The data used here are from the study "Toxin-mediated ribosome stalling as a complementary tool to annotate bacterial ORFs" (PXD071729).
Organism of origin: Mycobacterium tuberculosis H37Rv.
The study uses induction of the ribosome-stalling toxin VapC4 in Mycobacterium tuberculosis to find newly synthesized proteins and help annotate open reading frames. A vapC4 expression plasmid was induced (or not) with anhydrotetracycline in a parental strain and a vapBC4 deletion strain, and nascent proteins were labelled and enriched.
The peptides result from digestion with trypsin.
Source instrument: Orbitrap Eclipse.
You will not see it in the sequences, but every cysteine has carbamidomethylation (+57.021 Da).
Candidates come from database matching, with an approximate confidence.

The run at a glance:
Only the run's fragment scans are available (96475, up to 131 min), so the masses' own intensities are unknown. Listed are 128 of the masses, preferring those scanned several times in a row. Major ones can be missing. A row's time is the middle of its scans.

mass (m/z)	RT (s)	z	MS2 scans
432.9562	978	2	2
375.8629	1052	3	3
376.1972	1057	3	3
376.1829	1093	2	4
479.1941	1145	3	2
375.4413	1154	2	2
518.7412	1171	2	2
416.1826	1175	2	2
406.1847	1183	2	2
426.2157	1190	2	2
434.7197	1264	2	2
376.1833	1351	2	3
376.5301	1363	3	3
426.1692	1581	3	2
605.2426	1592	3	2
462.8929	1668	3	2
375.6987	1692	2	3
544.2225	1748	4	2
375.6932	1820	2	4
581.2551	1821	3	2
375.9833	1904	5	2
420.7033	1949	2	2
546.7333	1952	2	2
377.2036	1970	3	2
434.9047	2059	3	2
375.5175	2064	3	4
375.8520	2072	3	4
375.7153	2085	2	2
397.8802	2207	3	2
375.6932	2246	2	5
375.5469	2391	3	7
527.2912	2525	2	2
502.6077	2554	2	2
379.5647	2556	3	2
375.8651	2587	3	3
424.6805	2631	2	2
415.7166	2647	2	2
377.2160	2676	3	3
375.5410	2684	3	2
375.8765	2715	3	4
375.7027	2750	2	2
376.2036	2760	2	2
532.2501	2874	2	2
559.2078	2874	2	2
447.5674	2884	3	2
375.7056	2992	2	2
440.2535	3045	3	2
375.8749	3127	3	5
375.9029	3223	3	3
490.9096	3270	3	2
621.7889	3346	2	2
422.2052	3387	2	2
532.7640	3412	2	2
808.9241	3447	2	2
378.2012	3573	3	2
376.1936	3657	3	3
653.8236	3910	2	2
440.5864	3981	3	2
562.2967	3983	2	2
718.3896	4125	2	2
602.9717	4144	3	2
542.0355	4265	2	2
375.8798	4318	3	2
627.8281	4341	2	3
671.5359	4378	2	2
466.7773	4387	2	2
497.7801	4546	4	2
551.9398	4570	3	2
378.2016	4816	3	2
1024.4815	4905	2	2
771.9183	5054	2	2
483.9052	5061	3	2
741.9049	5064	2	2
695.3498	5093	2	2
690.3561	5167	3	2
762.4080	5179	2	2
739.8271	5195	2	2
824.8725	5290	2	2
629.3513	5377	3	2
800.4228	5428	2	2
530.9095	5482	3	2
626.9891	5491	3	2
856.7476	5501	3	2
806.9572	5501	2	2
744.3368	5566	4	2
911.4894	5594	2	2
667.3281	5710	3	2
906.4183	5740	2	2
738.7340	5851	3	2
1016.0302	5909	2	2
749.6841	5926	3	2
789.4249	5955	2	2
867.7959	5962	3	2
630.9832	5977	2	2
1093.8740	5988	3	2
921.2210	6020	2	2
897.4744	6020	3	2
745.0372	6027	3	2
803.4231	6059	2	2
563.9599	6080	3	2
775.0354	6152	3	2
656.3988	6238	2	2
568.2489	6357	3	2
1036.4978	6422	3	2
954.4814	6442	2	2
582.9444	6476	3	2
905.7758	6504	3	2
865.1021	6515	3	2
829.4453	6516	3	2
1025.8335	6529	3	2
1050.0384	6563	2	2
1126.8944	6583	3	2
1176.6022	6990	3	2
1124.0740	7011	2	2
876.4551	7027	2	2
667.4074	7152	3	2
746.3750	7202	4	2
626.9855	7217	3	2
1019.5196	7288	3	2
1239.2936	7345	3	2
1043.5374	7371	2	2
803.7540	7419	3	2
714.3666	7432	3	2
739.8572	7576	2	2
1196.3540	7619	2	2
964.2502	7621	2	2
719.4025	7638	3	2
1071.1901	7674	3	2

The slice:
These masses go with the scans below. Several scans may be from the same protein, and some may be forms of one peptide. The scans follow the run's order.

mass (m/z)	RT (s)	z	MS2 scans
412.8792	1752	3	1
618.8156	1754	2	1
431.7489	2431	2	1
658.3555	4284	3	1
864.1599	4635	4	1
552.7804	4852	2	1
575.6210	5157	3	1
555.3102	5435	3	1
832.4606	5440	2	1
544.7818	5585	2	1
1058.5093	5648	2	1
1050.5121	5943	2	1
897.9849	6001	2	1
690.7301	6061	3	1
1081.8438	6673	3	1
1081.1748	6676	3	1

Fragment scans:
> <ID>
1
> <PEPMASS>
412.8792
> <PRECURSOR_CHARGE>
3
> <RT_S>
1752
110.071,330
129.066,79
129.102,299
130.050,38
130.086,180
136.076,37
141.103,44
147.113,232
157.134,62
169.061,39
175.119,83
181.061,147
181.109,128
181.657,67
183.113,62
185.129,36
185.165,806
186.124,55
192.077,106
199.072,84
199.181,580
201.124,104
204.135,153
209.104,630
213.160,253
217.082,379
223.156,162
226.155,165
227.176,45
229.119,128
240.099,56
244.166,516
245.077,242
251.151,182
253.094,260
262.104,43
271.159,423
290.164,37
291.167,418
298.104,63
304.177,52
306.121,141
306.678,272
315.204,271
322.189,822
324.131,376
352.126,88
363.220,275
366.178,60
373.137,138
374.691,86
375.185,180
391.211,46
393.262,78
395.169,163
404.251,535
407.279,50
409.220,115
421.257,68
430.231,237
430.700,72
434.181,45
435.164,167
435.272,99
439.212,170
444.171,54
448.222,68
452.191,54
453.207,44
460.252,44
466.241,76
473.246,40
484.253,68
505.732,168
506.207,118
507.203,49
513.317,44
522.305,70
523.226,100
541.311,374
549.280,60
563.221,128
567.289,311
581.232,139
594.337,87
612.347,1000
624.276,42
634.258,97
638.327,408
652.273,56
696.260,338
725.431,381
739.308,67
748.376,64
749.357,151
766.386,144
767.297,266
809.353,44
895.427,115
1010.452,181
Suggested sequence: IIDEQAHDAPK (0.99)
Protein: Acyl-CoA synthetase (A4S10_01764, A0A0E8WRY8)
Labelled peaks: y1 147.113, y2 244.166, y3 315.204, y4 430.231, y5 567.289, y6 638.327, y7 766.386, y8 895.427, y8^2+ 448.222, y9 1010.452, y9^2+ 505.732, b2 227.176, y1-18 129.102, y1-17 130.086, y2-18 226.155, y5-18 549.280, y7-18 748.376, y7-17 749.357, y7-18^2+ 374.691, y7-17^2+ 375.185, y8-18^2+ 439.212, b8-17^2+ 453.207, a2 199.181, internal AHD 324.131, internal DEQ 373.137, internal AHDA 395.169, internal DEQA 444.171, internal QAHD 452.191, immonium H 110.071
Likely also present: VLAHISGK/2 at m/z 412.75, with y2 204.135, b2 213.160, y3 291.167, y4 404.251, b4 421.257, y5 541.311, y6 612.347, y7 725.431

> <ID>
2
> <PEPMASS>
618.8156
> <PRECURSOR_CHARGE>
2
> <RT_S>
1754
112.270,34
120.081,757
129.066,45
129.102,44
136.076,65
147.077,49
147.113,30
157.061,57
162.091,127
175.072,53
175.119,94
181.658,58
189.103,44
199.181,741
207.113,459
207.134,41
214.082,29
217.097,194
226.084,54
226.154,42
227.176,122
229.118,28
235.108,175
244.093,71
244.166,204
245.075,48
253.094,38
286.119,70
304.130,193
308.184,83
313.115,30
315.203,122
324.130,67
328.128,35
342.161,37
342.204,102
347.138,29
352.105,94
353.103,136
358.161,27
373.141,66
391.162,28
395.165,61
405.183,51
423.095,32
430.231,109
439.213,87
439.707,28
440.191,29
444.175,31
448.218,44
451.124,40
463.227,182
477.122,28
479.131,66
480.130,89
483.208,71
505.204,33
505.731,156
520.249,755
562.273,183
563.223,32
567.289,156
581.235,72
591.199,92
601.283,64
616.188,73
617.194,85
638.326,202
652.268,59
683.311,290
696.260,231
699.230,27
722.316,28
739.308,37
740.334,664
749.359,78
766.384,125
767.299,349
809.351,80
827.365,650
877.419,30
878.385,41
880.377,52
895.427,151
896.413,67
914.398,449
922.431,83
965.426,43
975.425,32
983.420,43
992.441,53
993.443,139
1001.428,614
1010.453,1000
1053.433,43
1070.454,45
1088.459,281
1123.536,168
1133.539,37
The same neutral mass as scan 1, in a different charge state and at about the same time. Shared peaks include scan 1's y4, y5, y6, y7, y8, y8^2+, y9 and y9^2+.
Suggested sequence: IIDEQAHDAPK (0.99)
Protein: Acyl-CoA synthetase (A4S10_01764, A0A0E8WRY8)
Labelled peaks: y1 147.113, y2 244.166, y3 315.203, y4 430.231, y5 567.289, y6 638.326, y7 766.384, y8 895.427, y8^2+ 448.218, y9 1010.453, y9^2+ 505.731, y10 1123.536, y10^2+ 562.273, b2 227.176, b3 342.204, b8 922.431, y1-18 129.102, y2-18 226.154, y7-17 749.359, y8-18 877.419, y8-18^2+ 439.213, y8-17^2+ 439.707, y9-18 992.441, a2 199.181, internal AHD 324.130, internal IDE 358.161, internal AHDA 395.165, internal DEQA 444.175
Likely also present: FSSSSGYGGGSSR/2 at m/z 618.27, with y1 175.119, b2 235.108, y5 463.227, y6 520.249, y7 683.311, y8 740.334, y9 827.365, y10 914.398, y11 1001.428, y12 1088.459

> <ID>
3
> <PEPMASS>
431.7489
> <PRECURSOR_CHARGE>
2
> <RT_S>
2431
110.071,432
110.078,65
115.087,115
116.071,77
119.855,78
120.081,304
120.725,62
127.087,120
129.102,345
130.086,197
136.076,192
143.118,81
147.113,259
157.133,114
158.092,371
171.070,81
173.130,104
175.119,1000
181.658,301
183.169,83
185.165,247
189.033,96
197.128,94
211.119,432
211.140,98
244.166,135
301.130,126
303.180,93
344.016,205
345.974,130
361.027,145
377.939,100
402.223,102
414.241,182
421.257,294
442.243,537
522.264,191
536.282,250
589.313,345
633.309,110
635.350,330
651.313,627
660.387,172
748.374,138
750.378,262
Suggested sequence: ARVDFVR (0.98)
Protein: Acyl-CoA synthetase (A4S10_01764, A0A0E8WRY8)
Labelled peaks: y1 175.119, y3 421.257, y4 536.282, y5 635.350, b4 442.243, b5 589.313, y1-17 158.092, b2-17 211.119, immonium F 120.081

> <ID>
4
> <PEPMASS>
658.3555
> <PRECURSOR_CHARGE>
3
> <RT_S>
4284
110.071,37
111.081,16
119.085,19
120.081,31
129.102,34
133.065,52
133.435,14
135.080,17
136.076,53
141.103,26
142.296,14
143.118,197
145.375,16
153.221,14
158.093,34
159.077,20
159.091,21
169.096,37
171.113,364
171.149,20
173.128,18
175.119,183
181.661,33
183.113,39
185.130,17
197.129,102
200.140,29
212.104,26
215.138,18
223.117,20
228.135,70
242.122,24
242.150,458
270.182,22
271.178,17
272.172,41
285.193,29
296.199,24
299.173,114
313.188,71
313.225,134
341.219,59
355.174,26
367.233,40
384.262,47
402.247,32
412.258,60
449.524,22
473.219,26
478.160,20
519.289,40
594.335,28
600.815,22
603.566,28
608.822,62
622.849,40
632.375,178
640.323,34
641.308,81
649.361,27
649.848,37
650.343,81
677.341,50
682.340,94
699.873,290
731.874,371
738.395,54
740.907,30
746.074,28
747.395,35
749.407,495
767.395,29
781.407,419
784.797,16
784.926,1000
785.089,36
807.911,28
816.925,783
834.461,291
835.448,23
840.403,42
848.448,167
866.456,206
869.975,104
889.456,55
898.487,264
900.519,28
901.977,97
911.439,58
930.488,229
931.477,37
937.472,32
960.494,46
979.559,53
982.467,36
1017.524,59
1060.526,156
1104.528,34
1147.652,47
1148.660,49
Suggested sequence: LGAVAVVM(ox)RPDTDLSASVR (0.99)
Protein: Acyl-CoA synthetase (A4S10_01764, A0A0E8WRY8)
Labelled peaks: y1 175.119, y5 519.289, y6 632.375, y7 747.395, y8 848.448, y10 1060.526, y11^2+ 608.822, y12^2+ 682.340, y13^2+ 731.874, y14^2+ 781.407, y15^2+ 816.925, y16^2+ 866.456, y17^2+ 901.977, y18^2+ 930.488, b2 171.113, b3 242.150, b4 341.219, b5 412.258, y1-17 158.093, y12-64^2+ 650.343, y13-64^2+ 699.873, y14-64^2+ 749.407, y15-64^2+ 784.926, y15-18^2+ 807.911, y16-64^2+ 834.461, y17-64^2+ 869.975, y18-64^2+ 898.487, a2 143.118, a4 313.225, a5 384.262, internal SA 159.077, internal GAV 228.135, internal VAV 270.182, internal GAVA 299.173

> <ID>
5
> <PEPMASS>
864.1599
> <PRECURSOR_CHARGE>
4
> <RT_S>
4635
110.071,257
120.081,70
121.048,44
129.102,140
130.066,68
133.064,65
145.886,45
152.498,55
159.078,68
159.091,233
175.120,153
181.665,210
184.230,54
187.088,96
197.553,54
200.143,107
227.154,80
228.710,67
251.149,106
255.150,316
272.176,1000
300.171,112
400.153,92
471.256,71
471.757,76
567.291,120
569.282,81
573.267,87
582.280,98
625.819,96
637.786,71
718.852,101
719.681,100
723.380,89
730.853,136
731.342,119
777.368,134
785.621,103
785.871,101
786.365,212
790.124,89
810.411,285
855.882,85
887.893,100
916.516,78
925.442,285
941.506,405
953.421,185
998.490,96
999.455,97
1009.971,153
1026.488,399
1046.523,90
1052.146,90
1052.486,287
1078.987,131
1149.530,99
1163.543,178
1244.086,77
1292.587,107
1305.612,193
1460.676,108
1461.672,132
Suggested sequence: WISGDGTKPENIHLMADQPAEHTDSGVAFSSR (0.90)
Protein: Acyl-CoA synthetase (A4S10_01764, A0A0E8WRY8)
Labelled peaks: y1 175.120, y5 567.291, y7 723.380, y8 810.411, y9 925.442, y10 1026.488, y11 1163.543, y11^2+ 582.280, y12 1292.587, y14 1460.676, y14^2+ 730.853, y17^2+ 887.893, y18^2+ 953.421, y19^2+ 1009.971, y30^3+ 1052.146, b2 300.171, y11-18^2+ 573.267, y12-18^2+ 637.786, y15-18^2+ 785.871, y15-17^2+ 786.365, a2 272.176, internal GT 159.078, internal IH 251.149, immonium H 110.071, immonium F 120.081, immonium W 159.091, y30^3+ iso1 1052.486, y14 iso1 1461.672

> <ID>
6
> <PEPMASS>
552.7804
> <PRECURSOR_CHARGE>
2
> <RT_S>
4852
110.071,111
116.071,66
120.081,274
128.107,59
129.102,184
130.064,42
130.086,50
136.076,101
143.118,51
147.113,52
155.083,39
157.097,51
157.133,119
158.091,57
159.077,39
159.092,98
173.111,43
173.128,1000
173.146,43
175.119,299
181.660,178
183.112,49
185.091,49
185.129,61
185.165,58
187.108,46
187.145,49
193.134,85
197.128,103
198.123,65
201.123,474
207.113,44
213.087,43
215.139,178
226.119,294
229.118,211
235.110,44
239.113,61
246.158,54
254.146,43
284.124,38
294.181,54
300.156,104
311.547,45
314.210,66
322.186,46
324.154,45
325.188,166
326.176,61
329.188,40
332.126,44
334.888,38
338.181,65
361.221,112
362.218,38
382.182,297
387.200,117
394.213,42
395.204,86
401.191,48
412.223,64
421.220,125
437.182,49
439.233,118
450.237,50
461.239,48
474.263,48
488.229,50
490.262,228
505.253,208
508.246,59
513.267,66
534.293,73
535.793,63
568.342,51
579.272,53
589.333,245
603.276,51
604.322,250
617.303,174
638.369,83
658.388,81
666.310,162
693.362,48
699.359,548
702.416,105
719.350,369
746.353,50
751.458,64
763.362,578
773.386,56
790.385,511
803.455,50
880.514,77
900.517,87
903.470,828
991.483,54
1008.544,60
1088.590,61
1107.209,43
Suggested sequence: LDIPSWM(ox)AR (0.99)
Protein: Acyl-CoA synthetase (A4S10_01764, A0A0E8WRY8)
Labelled peaks: y1 175.119, y2 246.158, y4 579.272, y5 666.310, y6 763.362, y6^2+ 382.182, y8 991.483, b2 229.118, y1-17 158.091, y6-64 699.359, a2 201.123, a3 314.210, immonium W 159.092
Likely also present: TVLADVSGWR/2 at m/z 552.30, with y4 505.253, y5 604.322, y6 719.350, y7 790.385, y8 903.470

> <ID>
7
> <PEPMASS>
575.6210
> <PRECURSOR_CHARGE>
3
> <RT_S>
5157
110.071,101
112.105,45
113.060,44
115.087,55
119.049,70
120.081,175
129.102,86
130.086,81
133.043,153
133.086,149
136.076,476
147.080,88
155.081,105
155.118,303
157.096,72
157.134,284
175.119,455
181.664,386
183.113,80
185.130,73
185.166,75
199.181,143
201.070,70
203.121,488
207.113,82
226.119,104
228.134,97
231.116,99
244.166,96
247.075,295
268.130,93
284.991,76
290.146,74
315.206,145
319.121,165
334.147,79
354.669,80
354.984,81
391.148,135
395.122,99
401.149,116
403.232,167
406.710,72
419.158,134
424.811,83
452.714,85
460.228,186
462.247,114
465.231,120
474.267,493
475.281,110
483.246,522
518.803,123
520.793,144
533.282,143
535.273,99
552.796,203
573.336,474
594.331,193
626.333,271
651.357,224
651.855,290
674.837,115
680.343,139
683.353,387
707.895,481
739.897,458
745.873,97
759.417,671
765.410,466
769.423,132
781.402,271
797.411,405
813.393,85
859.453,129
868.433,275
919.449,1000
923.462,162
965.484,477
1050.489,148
Suggested sequence: MDLNFSM(ox)VTRPIER (0.90)
Protein: Acyl-CoA synthetase (A4S10_01764, A0A0E8WRY8)
Labelled peaks: y1 175.119, y9^2+ 552.796, y10^2+ 626.333, y11^2+ 683.353, y12^2+ 739.897, y13^2+ 797.411, b2 247.075, y10-64^2+ 594.331, y11-64^2+ 651.357, y11-17^2+ 674.837, y12-64^2+ 707.895, y13-64^2+ 765.410, immonium F 120.081, y11-64^2+ iso1 651.855
Likely also present: ALPSTFATWR/2 at m/z 575.31, with b2 185.130, y3 462.247, y4 533.282, y6 781.402, y7 868.433, y8 965.484

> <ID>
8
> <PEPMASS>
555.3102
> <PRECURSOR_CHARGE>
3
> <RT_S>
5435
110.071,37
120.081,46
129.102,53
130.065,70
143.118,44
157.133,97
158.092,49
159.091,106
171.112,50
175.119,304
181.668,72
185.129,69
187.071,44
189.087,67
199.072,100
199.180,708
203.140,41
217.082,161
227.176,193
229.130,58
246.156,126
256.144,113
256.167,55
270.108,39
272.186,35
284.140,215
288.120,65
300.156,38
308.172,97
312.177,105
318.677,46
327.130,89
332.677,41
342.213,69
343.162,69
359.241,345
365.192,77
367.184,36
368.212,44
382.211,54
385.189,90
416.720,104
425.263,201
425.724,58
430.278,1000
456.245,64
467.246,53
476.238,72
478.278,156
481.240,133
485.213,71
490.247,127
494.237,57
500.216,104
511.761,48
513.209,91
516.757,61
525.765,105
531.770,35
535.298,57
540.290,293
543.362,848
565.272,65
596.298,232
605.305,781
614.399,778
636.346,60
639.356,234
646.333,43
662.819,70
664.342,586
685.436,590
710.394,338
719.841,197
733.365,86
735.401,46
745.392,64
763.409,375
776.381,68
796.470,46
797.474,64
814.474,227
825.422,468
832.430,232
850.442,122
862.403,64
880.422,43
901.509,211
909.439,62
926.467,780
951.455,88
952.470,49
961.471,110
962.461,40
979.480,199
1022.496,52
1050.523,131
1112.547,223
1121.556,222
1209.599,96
Suggested sequence: VAHGIGEVSEAALALAR (0.99)
Protein: Acyl-CoA synthetase (A4S10_01764, A0A0E8WRY8)
Labelled peaks: y1 175.119, y2 246.156, y3 359.241, y4 430.278, y5 543.362, y5^2+ 272.186, y6 614.399, y7 685.436, y8 814.474, y9 901.509, b2 171.112, b3 308.172, b4 365.192, b5 478.278, b6 535.298, b7 664.342, b7^2+ 332.677, b8 763.409, b8^2+ 382.211, b9 850.442, b9^2+ 425.724, b10 979.480, b10^2+ 490.247, b11 1050.523, b11^2+ 525.765, b12 1121.556, y1-17 158.092, y2-17 229.130, y3-17 342.213, y8-18 796.470, b7-18 646.333, b9-18 832.430, b9-18^2+ 416.720, b10-18 961.471, b10-18^2+ 481.240, b11-18^2+ 516.757, a2 143.118, a7 636.346, internal AL-28 157.133, internal AL 185.129, internal GE 187.071, internal SE-28 189.087, internal SE-18 199.072, internal SE 217.082, internal AAL 256.167, internal SEA-18 270.108, internal SEA 288.120, internal IGE 300.156, immonium H 110.071
Likely also present: LLGGDPWTDAVDLHR/3 at m/z 555.62, with b2 227.176, y2 312.177, y3 425.263, b5 456.245, y4 540.290, y5 639.356, y6 710.394, y7 825.422, y8 926.467, y9 1112.547, y10 1209.599

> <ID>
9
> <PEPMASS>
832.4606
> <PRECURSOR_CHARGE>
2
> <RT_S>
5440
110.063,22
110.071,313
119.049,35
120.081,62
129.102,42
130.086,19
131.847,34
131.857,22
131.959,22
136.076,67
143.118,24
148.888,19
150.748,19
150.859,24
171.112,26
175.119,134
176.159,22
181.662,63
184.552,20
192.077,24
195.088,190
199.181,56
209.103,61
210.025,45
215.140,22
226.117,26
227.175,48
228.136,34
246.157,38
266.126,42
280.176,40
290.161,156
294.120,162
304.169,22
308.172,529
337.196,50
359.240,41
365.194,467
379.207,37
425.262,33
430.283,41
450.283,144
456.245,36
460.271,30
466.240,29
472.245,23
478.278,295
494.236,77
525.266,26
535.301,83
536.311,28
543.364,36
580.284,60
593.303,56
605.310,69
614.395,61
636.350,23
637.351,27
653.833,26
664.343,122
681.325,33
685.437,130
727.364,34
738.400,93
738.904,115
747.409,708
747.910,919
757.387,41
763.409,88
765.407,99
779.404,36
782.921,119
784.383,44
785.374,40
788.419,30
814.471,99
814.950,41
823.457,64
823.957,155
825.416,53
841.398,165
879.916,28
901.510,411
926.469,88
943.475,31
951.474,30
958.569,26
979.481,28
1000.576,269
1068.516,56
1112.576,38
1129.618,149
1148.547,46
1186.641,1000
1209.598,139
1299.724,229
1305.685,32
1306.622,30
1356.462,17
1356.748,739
Same neutral mass as scan 8, at another charge and at about the same time. Shared peaks include scan 8's y2, y3, y4, y5, y6, y7, y8 and y9.
Suggested sequence: VAHGIGEVSEAALALAR (0.99)
Protein: Acyl-CoA synthetase (A4S10_01764, A0A0E8WRY8)
Labelled peaks: y1 175.119, y2 246.157, y3 359.240, y4 430.283, y5 543.364, y6 614.395, y7 685.437, y8 814.471, y9 901.510, y10 1000.576, y11 1129.618, y12 1186.641, y13 1299.724, y14 1356.748, y15^2+ 747.409, y16^2+ 782.921, b2 171.112, b3 308.172, b4 365.194, b5 478.278, b6 535.301, b7 664.343, b8 763.409, b10 979.481, b14 1305.685, y15-18^2+ 738.400, y15-17^2+ 738.904, b3-18 290.161, b5-18 460.271, a2 143.118, a3 280.176, a4 337.196, a5 450.283, a7 636.350, precursor-18^2+ 823.457, precursor-17^2+ 823.957, internal HG 195.088, internal AH 209.103, internal GIG 228.136, internal AHG 266.126, internal AHGI 379.207, immonium H 110.071, y15^2+ iso1 747.910

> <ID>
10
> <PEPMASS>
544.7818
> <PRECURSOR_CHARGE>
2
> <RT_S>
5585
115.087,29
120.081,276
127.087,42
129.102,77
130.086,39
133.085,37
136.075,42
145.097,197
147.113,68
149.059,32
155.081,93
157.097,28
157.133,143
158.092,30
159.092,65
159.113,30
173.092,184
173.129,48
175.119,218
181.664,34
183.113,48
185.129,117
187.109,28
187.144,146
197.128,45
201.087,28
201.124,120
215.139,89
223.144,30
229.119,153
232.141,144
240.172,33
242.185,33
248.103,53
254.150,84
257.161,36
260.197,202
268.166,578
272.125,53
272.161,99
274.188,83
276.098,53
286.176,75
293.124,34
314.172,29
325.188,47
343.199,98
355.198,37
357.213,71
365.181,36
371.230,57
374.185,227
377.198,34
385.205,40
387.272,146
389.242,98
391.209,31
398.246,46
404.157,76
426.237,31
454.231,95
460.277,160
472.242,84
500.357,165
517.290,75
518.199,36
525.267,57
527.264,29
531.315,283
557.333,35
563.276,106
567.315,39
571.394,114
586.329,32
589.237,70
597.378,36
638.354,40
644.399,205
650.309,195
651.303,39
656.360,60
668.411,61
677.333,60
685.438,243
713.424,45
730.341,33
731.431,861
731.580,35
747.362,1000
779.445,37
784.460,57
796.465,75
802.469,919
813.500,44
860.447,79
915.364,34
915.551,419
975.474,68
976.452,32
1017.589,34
Against scan 6, this peptide measures about 16.00 Da lighter. Shared peaks include scan 6's b2 and y1. Shifted by that mass, divided by the ion's charge: that scan's y4 to 563.276, y5 to 650.309, y6 to 747.362, y6^2+ to 374.185, y8 to 975.474.
Suggested sequence: LDIPSWMAR (0.99)
Protein: Acyl-CoA synthetase (A4S10_01764, A0A0E8WRY8)
Labelled peaks: y1 175.119, y3 377.198, y4 563.276, y5 650.309, y6 747.362, y6^2+ 374.185, y7 860.447, y8 975.474, b2 229.119, y1-17 158.092, y6-17 730.341, y6-18^2+ 365.181, a2 201.124, immonium W 159.092
Likely also present: ATLASLAAELK/2 at m/z 544.32, with y1 147.113, b2 173.092, y2 260.197, b3 286.176, b4 357.213, y3 389.242, y4 460.277, y5 531.315, b6 557.333, y6 644.399, y7 731.431, y8 802.469, y9 915.551

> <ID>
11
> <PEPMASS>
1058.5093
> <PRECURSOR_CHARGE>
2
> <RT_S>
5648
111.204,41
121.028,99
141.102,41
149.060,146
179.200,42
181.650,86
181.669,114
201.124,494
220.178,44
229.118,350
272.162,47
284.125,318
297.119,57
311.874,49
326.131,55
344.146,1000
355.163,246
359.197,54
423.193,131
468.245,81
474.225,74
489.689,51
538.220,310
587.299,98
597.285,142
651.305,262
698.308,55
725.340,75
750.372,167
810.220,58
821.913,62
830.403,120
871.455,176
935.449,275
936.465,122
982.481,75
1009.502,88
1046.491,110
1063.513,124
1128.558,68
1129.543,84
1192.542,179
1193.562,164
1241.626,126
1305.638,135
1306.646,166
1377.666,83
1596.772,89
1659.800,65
Suggested sequence: DLDLPADALEQGQVIDM(ox)EK (0.99)
Protein: Acyl-CoA synthetase (A4S10_01764, A0A0E8WRY8)
Labelled peaks: y3 423.193, y4 538.220, y5 651.305, y6 750.372, y8 935.449, y9 1063.513, y11 1305.638, y15 1659.800, y15^2+ 830.403, b2 229.118, b3 344.146, y8-64 871.455, y9-17 1046.491, y10-64 1128.558, a2 201.124, internal PAD 284.125, internal PADA 355.163, internal PADAL 468.245, internal PADALE 597.285, y11 iso1 1306.646

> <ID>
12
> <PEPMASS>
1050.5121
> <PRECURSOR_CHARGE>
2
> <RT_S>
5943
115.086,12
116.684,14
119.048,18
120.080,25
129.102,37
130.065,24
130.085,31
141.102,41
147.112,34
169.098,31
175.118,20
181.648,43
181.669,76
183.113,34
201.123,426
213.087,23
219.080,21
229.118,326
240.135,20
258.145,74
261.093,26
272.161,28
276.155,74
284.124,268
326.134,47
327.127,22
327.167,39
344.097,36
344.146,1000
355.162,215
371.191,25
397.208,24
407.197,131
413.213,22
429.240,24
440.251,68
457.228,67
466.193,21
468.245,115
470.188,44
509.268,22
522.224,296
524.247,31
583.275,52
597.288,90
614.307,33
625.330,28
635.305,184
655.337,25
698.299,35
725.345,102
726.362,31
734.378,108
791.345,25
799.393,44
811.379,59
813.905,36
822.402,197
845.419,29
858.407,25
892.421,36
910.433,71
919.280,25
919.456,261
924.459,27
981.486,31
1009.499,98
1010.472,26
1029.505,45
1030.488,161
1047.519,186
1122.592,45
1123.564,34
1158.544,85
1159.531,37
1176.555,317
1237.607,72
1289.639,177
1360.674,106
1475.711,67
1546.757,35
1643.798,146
Against scan 11, this peptide measures about 15.99 Da lighter. Recurring here: that scan's b2 and b3. Moved by the same mass: scan 11's y3 to 407.197, y4 to 522.224, y5 to 635.305, y6 to 734.378, y8 to 919.456.
Suggested sequence: DLDLPADALEQGQVIDMEK (0.99)
Protein: Acyl-CoA synthetase (A4S10_01764, A0A0E8WRY8)
Labelled peaks: y1 147.112, y2 276.155, y3 407.197, y4 522.224, y5 635.305, y6 734.378, y8 919.456, y9 1047.519, y10 1176.555, y11 1289.639, y12 1360.674, y13 1475.711, y14 1546.757, y15 1643.798, y15^2+ 822.402, b2 229.118, b3 344.146, b4 457.228, b6 625.330, b8 811.379, b9 924.459, y1-18 129.102, y1-17 130.085, y2-18 258.145, y7-17 845.419, y9-18 1029.505, y9-17 1030.488, y10-18 1158.544, y10-17 1159.531, b3-18 326.134, a2 201.123, internal PA-28 141.102, internal PA 169.098, internal PAD 284.124, internal PADA 355.162, internal LEQ 371.191, internal DLPA 397.208, internal QGQV 413.213, internal PADAL 468.245, internal PADALE 597.288

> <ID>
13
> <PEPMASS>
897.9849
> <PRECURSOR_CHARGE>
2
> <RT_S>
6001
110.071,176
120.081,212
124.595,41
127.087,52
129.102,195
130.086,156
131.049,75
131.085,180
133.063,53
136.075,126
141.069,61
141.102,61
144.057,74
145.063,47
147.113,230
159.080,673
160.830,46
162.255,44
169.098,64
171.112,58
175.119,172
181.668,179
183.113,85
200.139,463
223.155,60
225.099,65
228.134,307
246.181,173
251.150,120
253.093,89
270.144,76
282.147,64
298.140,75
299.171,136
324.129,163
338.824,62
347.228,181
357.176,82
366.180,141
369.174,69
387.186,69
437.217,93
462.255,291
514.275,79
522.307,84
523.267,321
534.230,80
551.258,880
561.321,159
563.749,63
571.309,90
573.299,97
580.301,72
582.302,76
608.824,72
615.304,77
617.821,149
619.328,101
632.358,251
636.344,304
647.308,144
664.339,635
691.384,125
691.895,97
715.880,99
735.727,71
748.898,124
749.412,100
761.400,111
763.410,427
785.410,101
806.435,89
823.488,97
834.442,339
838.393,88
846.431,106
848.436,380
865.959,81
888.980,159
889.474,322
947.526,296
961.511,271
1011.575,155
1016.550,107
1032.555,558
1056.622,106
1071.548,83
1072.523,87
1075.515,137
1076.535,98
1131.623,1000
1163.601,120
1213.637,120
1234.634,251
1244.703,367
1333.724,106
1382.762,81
Suggested sequence: NLADHIVALSEAVDTVK (0.99)
Protein: Acyl-CoA synthetase (A4S10_01764, A0A0E8WRY8)
Labelled peaks: y1 147.113, y2 246.181, y3 347.228, y4 462.255, y5 561.321, y6 632.358, y7 761.400, y8 848.436, y9 961.511, y10 1032.555, y11 1131.623, y12 1244.703, y13^2+ 691.384, y14^2+ 748.898, b2 228.134, b3 299.171, b5 551.258, b6 664.339, b7 763.410, b8 834.442, b9 947.526, b11 1163.601, b11^2+ 582.302, b12 1234.634, b12^2+ 617.821, b13 1333.724, y1-18 129.102, y1-17 130.086, b3-17 282.147, b5-17 534.230, b6-17 647.308, b10-18 1016.550, b11-18^2+ 573.299, b12-18^2+ 608.824, a2 200.139, a6 636.344, precursor-18^2+ 888.980, precursor-17^2+ 889.474, internal VA 171.112, internal HI-28 223.155, internal DH-28 225.099, internal HI 251.150, internal DH 253.093, internal ADH 324.129, internal SEAV 387.186, immonium H 110.071

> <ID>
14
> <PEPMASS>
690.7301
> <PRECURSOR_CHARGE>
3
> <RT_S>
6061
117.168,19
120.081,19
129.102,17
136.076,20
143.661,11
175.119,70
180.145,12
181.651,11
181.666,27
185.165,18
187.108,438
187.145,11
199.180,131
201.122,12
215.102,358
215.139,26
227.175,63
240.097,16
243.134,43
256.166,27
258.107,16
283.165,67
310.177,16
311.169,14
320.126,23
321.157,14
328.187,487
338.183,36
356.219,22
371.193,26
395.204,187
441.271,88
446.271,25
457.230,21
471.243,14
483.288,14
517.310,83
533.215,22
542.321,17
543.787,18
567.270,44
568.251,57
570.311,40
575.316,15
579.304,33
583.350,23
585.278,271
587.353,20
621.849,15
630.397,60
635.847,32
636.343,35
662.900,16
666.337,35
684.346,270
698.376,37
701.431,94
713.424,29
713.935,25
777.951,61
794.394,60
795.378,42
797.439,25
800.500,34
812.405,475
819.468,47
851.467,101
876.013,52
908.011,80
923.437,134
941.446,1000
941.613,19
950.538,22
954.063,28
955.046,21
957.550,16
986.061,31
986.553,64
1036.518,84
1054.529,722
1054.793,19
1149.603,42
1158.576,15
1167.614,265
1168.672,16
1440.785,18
Suggested sequence: VGVLM(ox)ETRPSALVAIAALSR (0.90)
Protein: Acyl-CoA synthetase (A4S10_01764, A0A0E8WRY8)
Labelled peaks: y1 175.119, y4 446.271, y5 517.310, y6 630.397, y7 701.431, y8 800.500, y13^2+ 662.900, y14^2+ 713.424, y15^2+ 777.951, y16^2+ 851.467, y17^2+ 908.011, y18^2+ 957.550, y19^2+ 986.061, b3 256.166, b10^2+ 543.787, b11^2+ 579.304, b12^2+ 635.847, b14 1440.785, y16-64^2+ 819.468, y17-64^2+ 876.013, y19-64^2+ 954.063, a2 129.102, b12^2+ iso1 636.343
Likely also present: DVLLEQVWGYR/2 at m/z 689.36, with b2 215.102, b3 328.187, y2 338.183, y3 395.204, b4 441.271, b5 570.311, b6 698.376, b7 797.439

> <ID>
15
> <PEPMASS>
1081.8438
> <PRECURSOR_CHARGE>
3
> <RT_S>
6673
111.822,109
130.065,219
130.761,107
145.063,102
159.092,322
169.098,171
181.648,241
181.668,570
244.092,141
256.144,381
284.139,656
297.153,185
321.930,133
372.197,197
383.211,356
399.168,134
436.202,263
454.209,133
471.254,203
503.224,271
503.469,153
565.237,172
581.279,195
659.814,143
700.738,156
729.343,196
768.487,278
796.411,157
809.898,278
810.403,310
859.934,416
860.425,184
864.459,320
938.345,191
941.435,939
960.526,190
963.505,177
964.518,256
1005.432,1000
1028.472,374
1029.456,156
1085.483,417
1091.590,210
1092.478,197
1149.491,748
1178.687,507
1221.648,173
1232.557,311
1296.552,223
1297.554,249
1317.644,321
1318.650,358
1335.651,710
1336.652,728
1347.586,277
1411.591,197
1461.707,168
Suggested sequence: EDGAVGILHASGLDPWVIDFGSPDEVEGGM(ox)R as its M+2 isotope (0.90)
Protein: Acyl-CoA synthetase (A4S10_01764, A0A0E8WRY8)
Labelled peaks: y4 436.202, y5 565.237, y9 1005.432, y9^2+ 503.224, y10 1092.478, y11 1149.491, y12 1296.552, y13 1411.591, b10 963.505, b14 1335.651, b16^2+ 809.898, y9-64 941.435, y10-64 1028.472, y12-64 1232.557, y13-64 1347.586, y28-18^2+ 1461.707, b14-18 1317.644, internal DGA 244.092, internal PWV 383.211, internal DPW 399.168, immonium W 159.092, b16^2+ iso1 810.403, y12 iso1 1297.554, b14-18 iso1 1318.650, b14 iso1 1336.652

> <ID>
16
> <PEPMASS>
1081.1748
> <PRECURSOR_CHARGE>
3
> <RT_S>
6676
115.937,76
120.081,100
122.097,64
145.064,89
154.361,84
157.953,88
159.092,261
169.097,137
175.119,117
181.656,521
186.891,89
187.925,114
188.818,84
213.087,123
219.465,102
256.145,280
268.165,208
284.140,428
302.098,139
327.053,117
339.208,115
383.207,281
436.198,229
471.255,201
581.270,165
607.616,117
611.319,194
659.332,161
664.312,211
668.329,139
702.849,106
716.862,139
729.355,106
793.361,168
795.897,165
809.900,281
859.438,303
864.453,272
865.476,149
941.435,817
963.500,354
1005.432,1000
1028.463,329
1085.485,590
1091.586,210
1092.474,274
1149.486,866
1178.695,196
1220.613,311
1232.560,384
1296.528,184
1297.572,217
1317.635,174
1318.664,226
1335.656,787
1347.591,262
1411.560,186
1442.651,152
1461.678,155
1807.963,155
Suggested sequence: EDGAVGILHASGLDPWVIDFGSPDEVEGGM(ox)R (0.99)
Protein: Acyl-CoA synthetase (A4S10_01764, A0A0E8WRY8)
Labelled peaks: y1 175.119, y4 436.198, y6 664.312, y7 793.361, y9 1005.432, y10 1092.474, y11 1149.486, y12 1296.528, y13 1411.560, b3 302.098, b10 963.500, b13 1220.613, b14 1335.656, b14^2+ 668.329, b15^2+ 716.862, b16^2+ 809.900, b17^2+ 859.438, y7-64 729.355, y9-64 941.435, y10-64 1028.463, y11-64 1085.485, y12-64 1232.560, y13-64 1347.591, b14-18 1317.635, b14-18^2+ 659.332, internal DP 213.087, internal PW-28 256.145, internal PW 284.140, internal PWV 383.207, internal PWVID 611.319, immonium F 120.081, immonium W 159.092

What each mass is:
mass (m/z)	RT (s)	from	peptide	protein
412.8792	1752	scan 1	IIDEQAHDAPK	Acyl-CoA synthetase (A0A0E8WRY8)
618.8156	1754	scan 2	IIDEQAHDAPK	Acyl-CoA synthetase (A0A0E8WRY8)
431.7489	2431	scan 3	ARVDFVR	Acyl-CoA synthetase (A0A0E8WRY8)
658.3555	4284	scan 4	LGAVAVVM(ox)RPDTDLSASVR	Acyl-CoA synthetase (A0A0E8WRY8)
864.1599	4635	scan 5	WISGDGTKPENIHLMADQPAEHTDSGVAFSSR	Acyl-CoA synthetase (A0A0E8WRY8)
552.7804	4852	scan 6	LDIPSWM(ox)AR	Acyl-CoA synthetase (A0A0E8WRY8)
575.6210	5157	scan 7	MDLNFSM(ox)VTRPIER	Acyl-CoA synthetase (A0A0E8WRY8)
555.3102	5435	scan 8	VAHGIGEVSEAALALAR	Acyl-CoA synthetase (A0A0E8WRY8)
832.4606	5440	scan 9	VAHGIGEVSEAALALAR	Acyl-CoA synthetase (A0A0E8WRY8)
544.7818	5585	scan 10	LDIPSWMAR	Acyl-CoA synthetase (A0A0E8WRY8)
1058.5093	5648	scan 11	DLDLPADALEQGQVIDM(ox)EK	Acyl-CoA synthetase (A0A0E8WRY8)
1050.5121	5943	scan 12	DLDLPADALEQGQVIDMEK	Acyl-CoA synthetase (A0A0E8WRY8)
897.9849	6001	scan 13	NLADHIVALSEAVDTVK	Acyl-CoA synthetase (A0A0E8WRY8)
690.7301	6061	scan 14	VGVLM(ox)ETRPSALVAIAALSR	Acyl-CoA synthetase (A0A0E8WRY8)
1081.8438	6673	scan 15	EDGAVGILHASGLDPWVIDFGSPDEVEGGM(ox)R as its M+2 isotope	Acyl-CoA synthetase (A0A0E8WRY8)
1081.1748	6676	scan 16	EDGAVGILHASGLDPWVIDFGSPDEVEGGM(ox)R	Acyl-CoA synthetase (A0A0E8WRY8)

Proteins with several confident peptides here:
- Scans 1, 2, 3, 4, 5, 6, 7, 8, 9, 10, 11, 12, 13, 14, 15 and 16: 11 peptides of Acyl-CoA synthetase (A4S10_01764, A0A0E8WRY8). These scans cover residues 1-14, 88-118, 120-136, 207-215, 229-235, 360-408, 452-462, 500-538 and 572-590 of its 998 residues.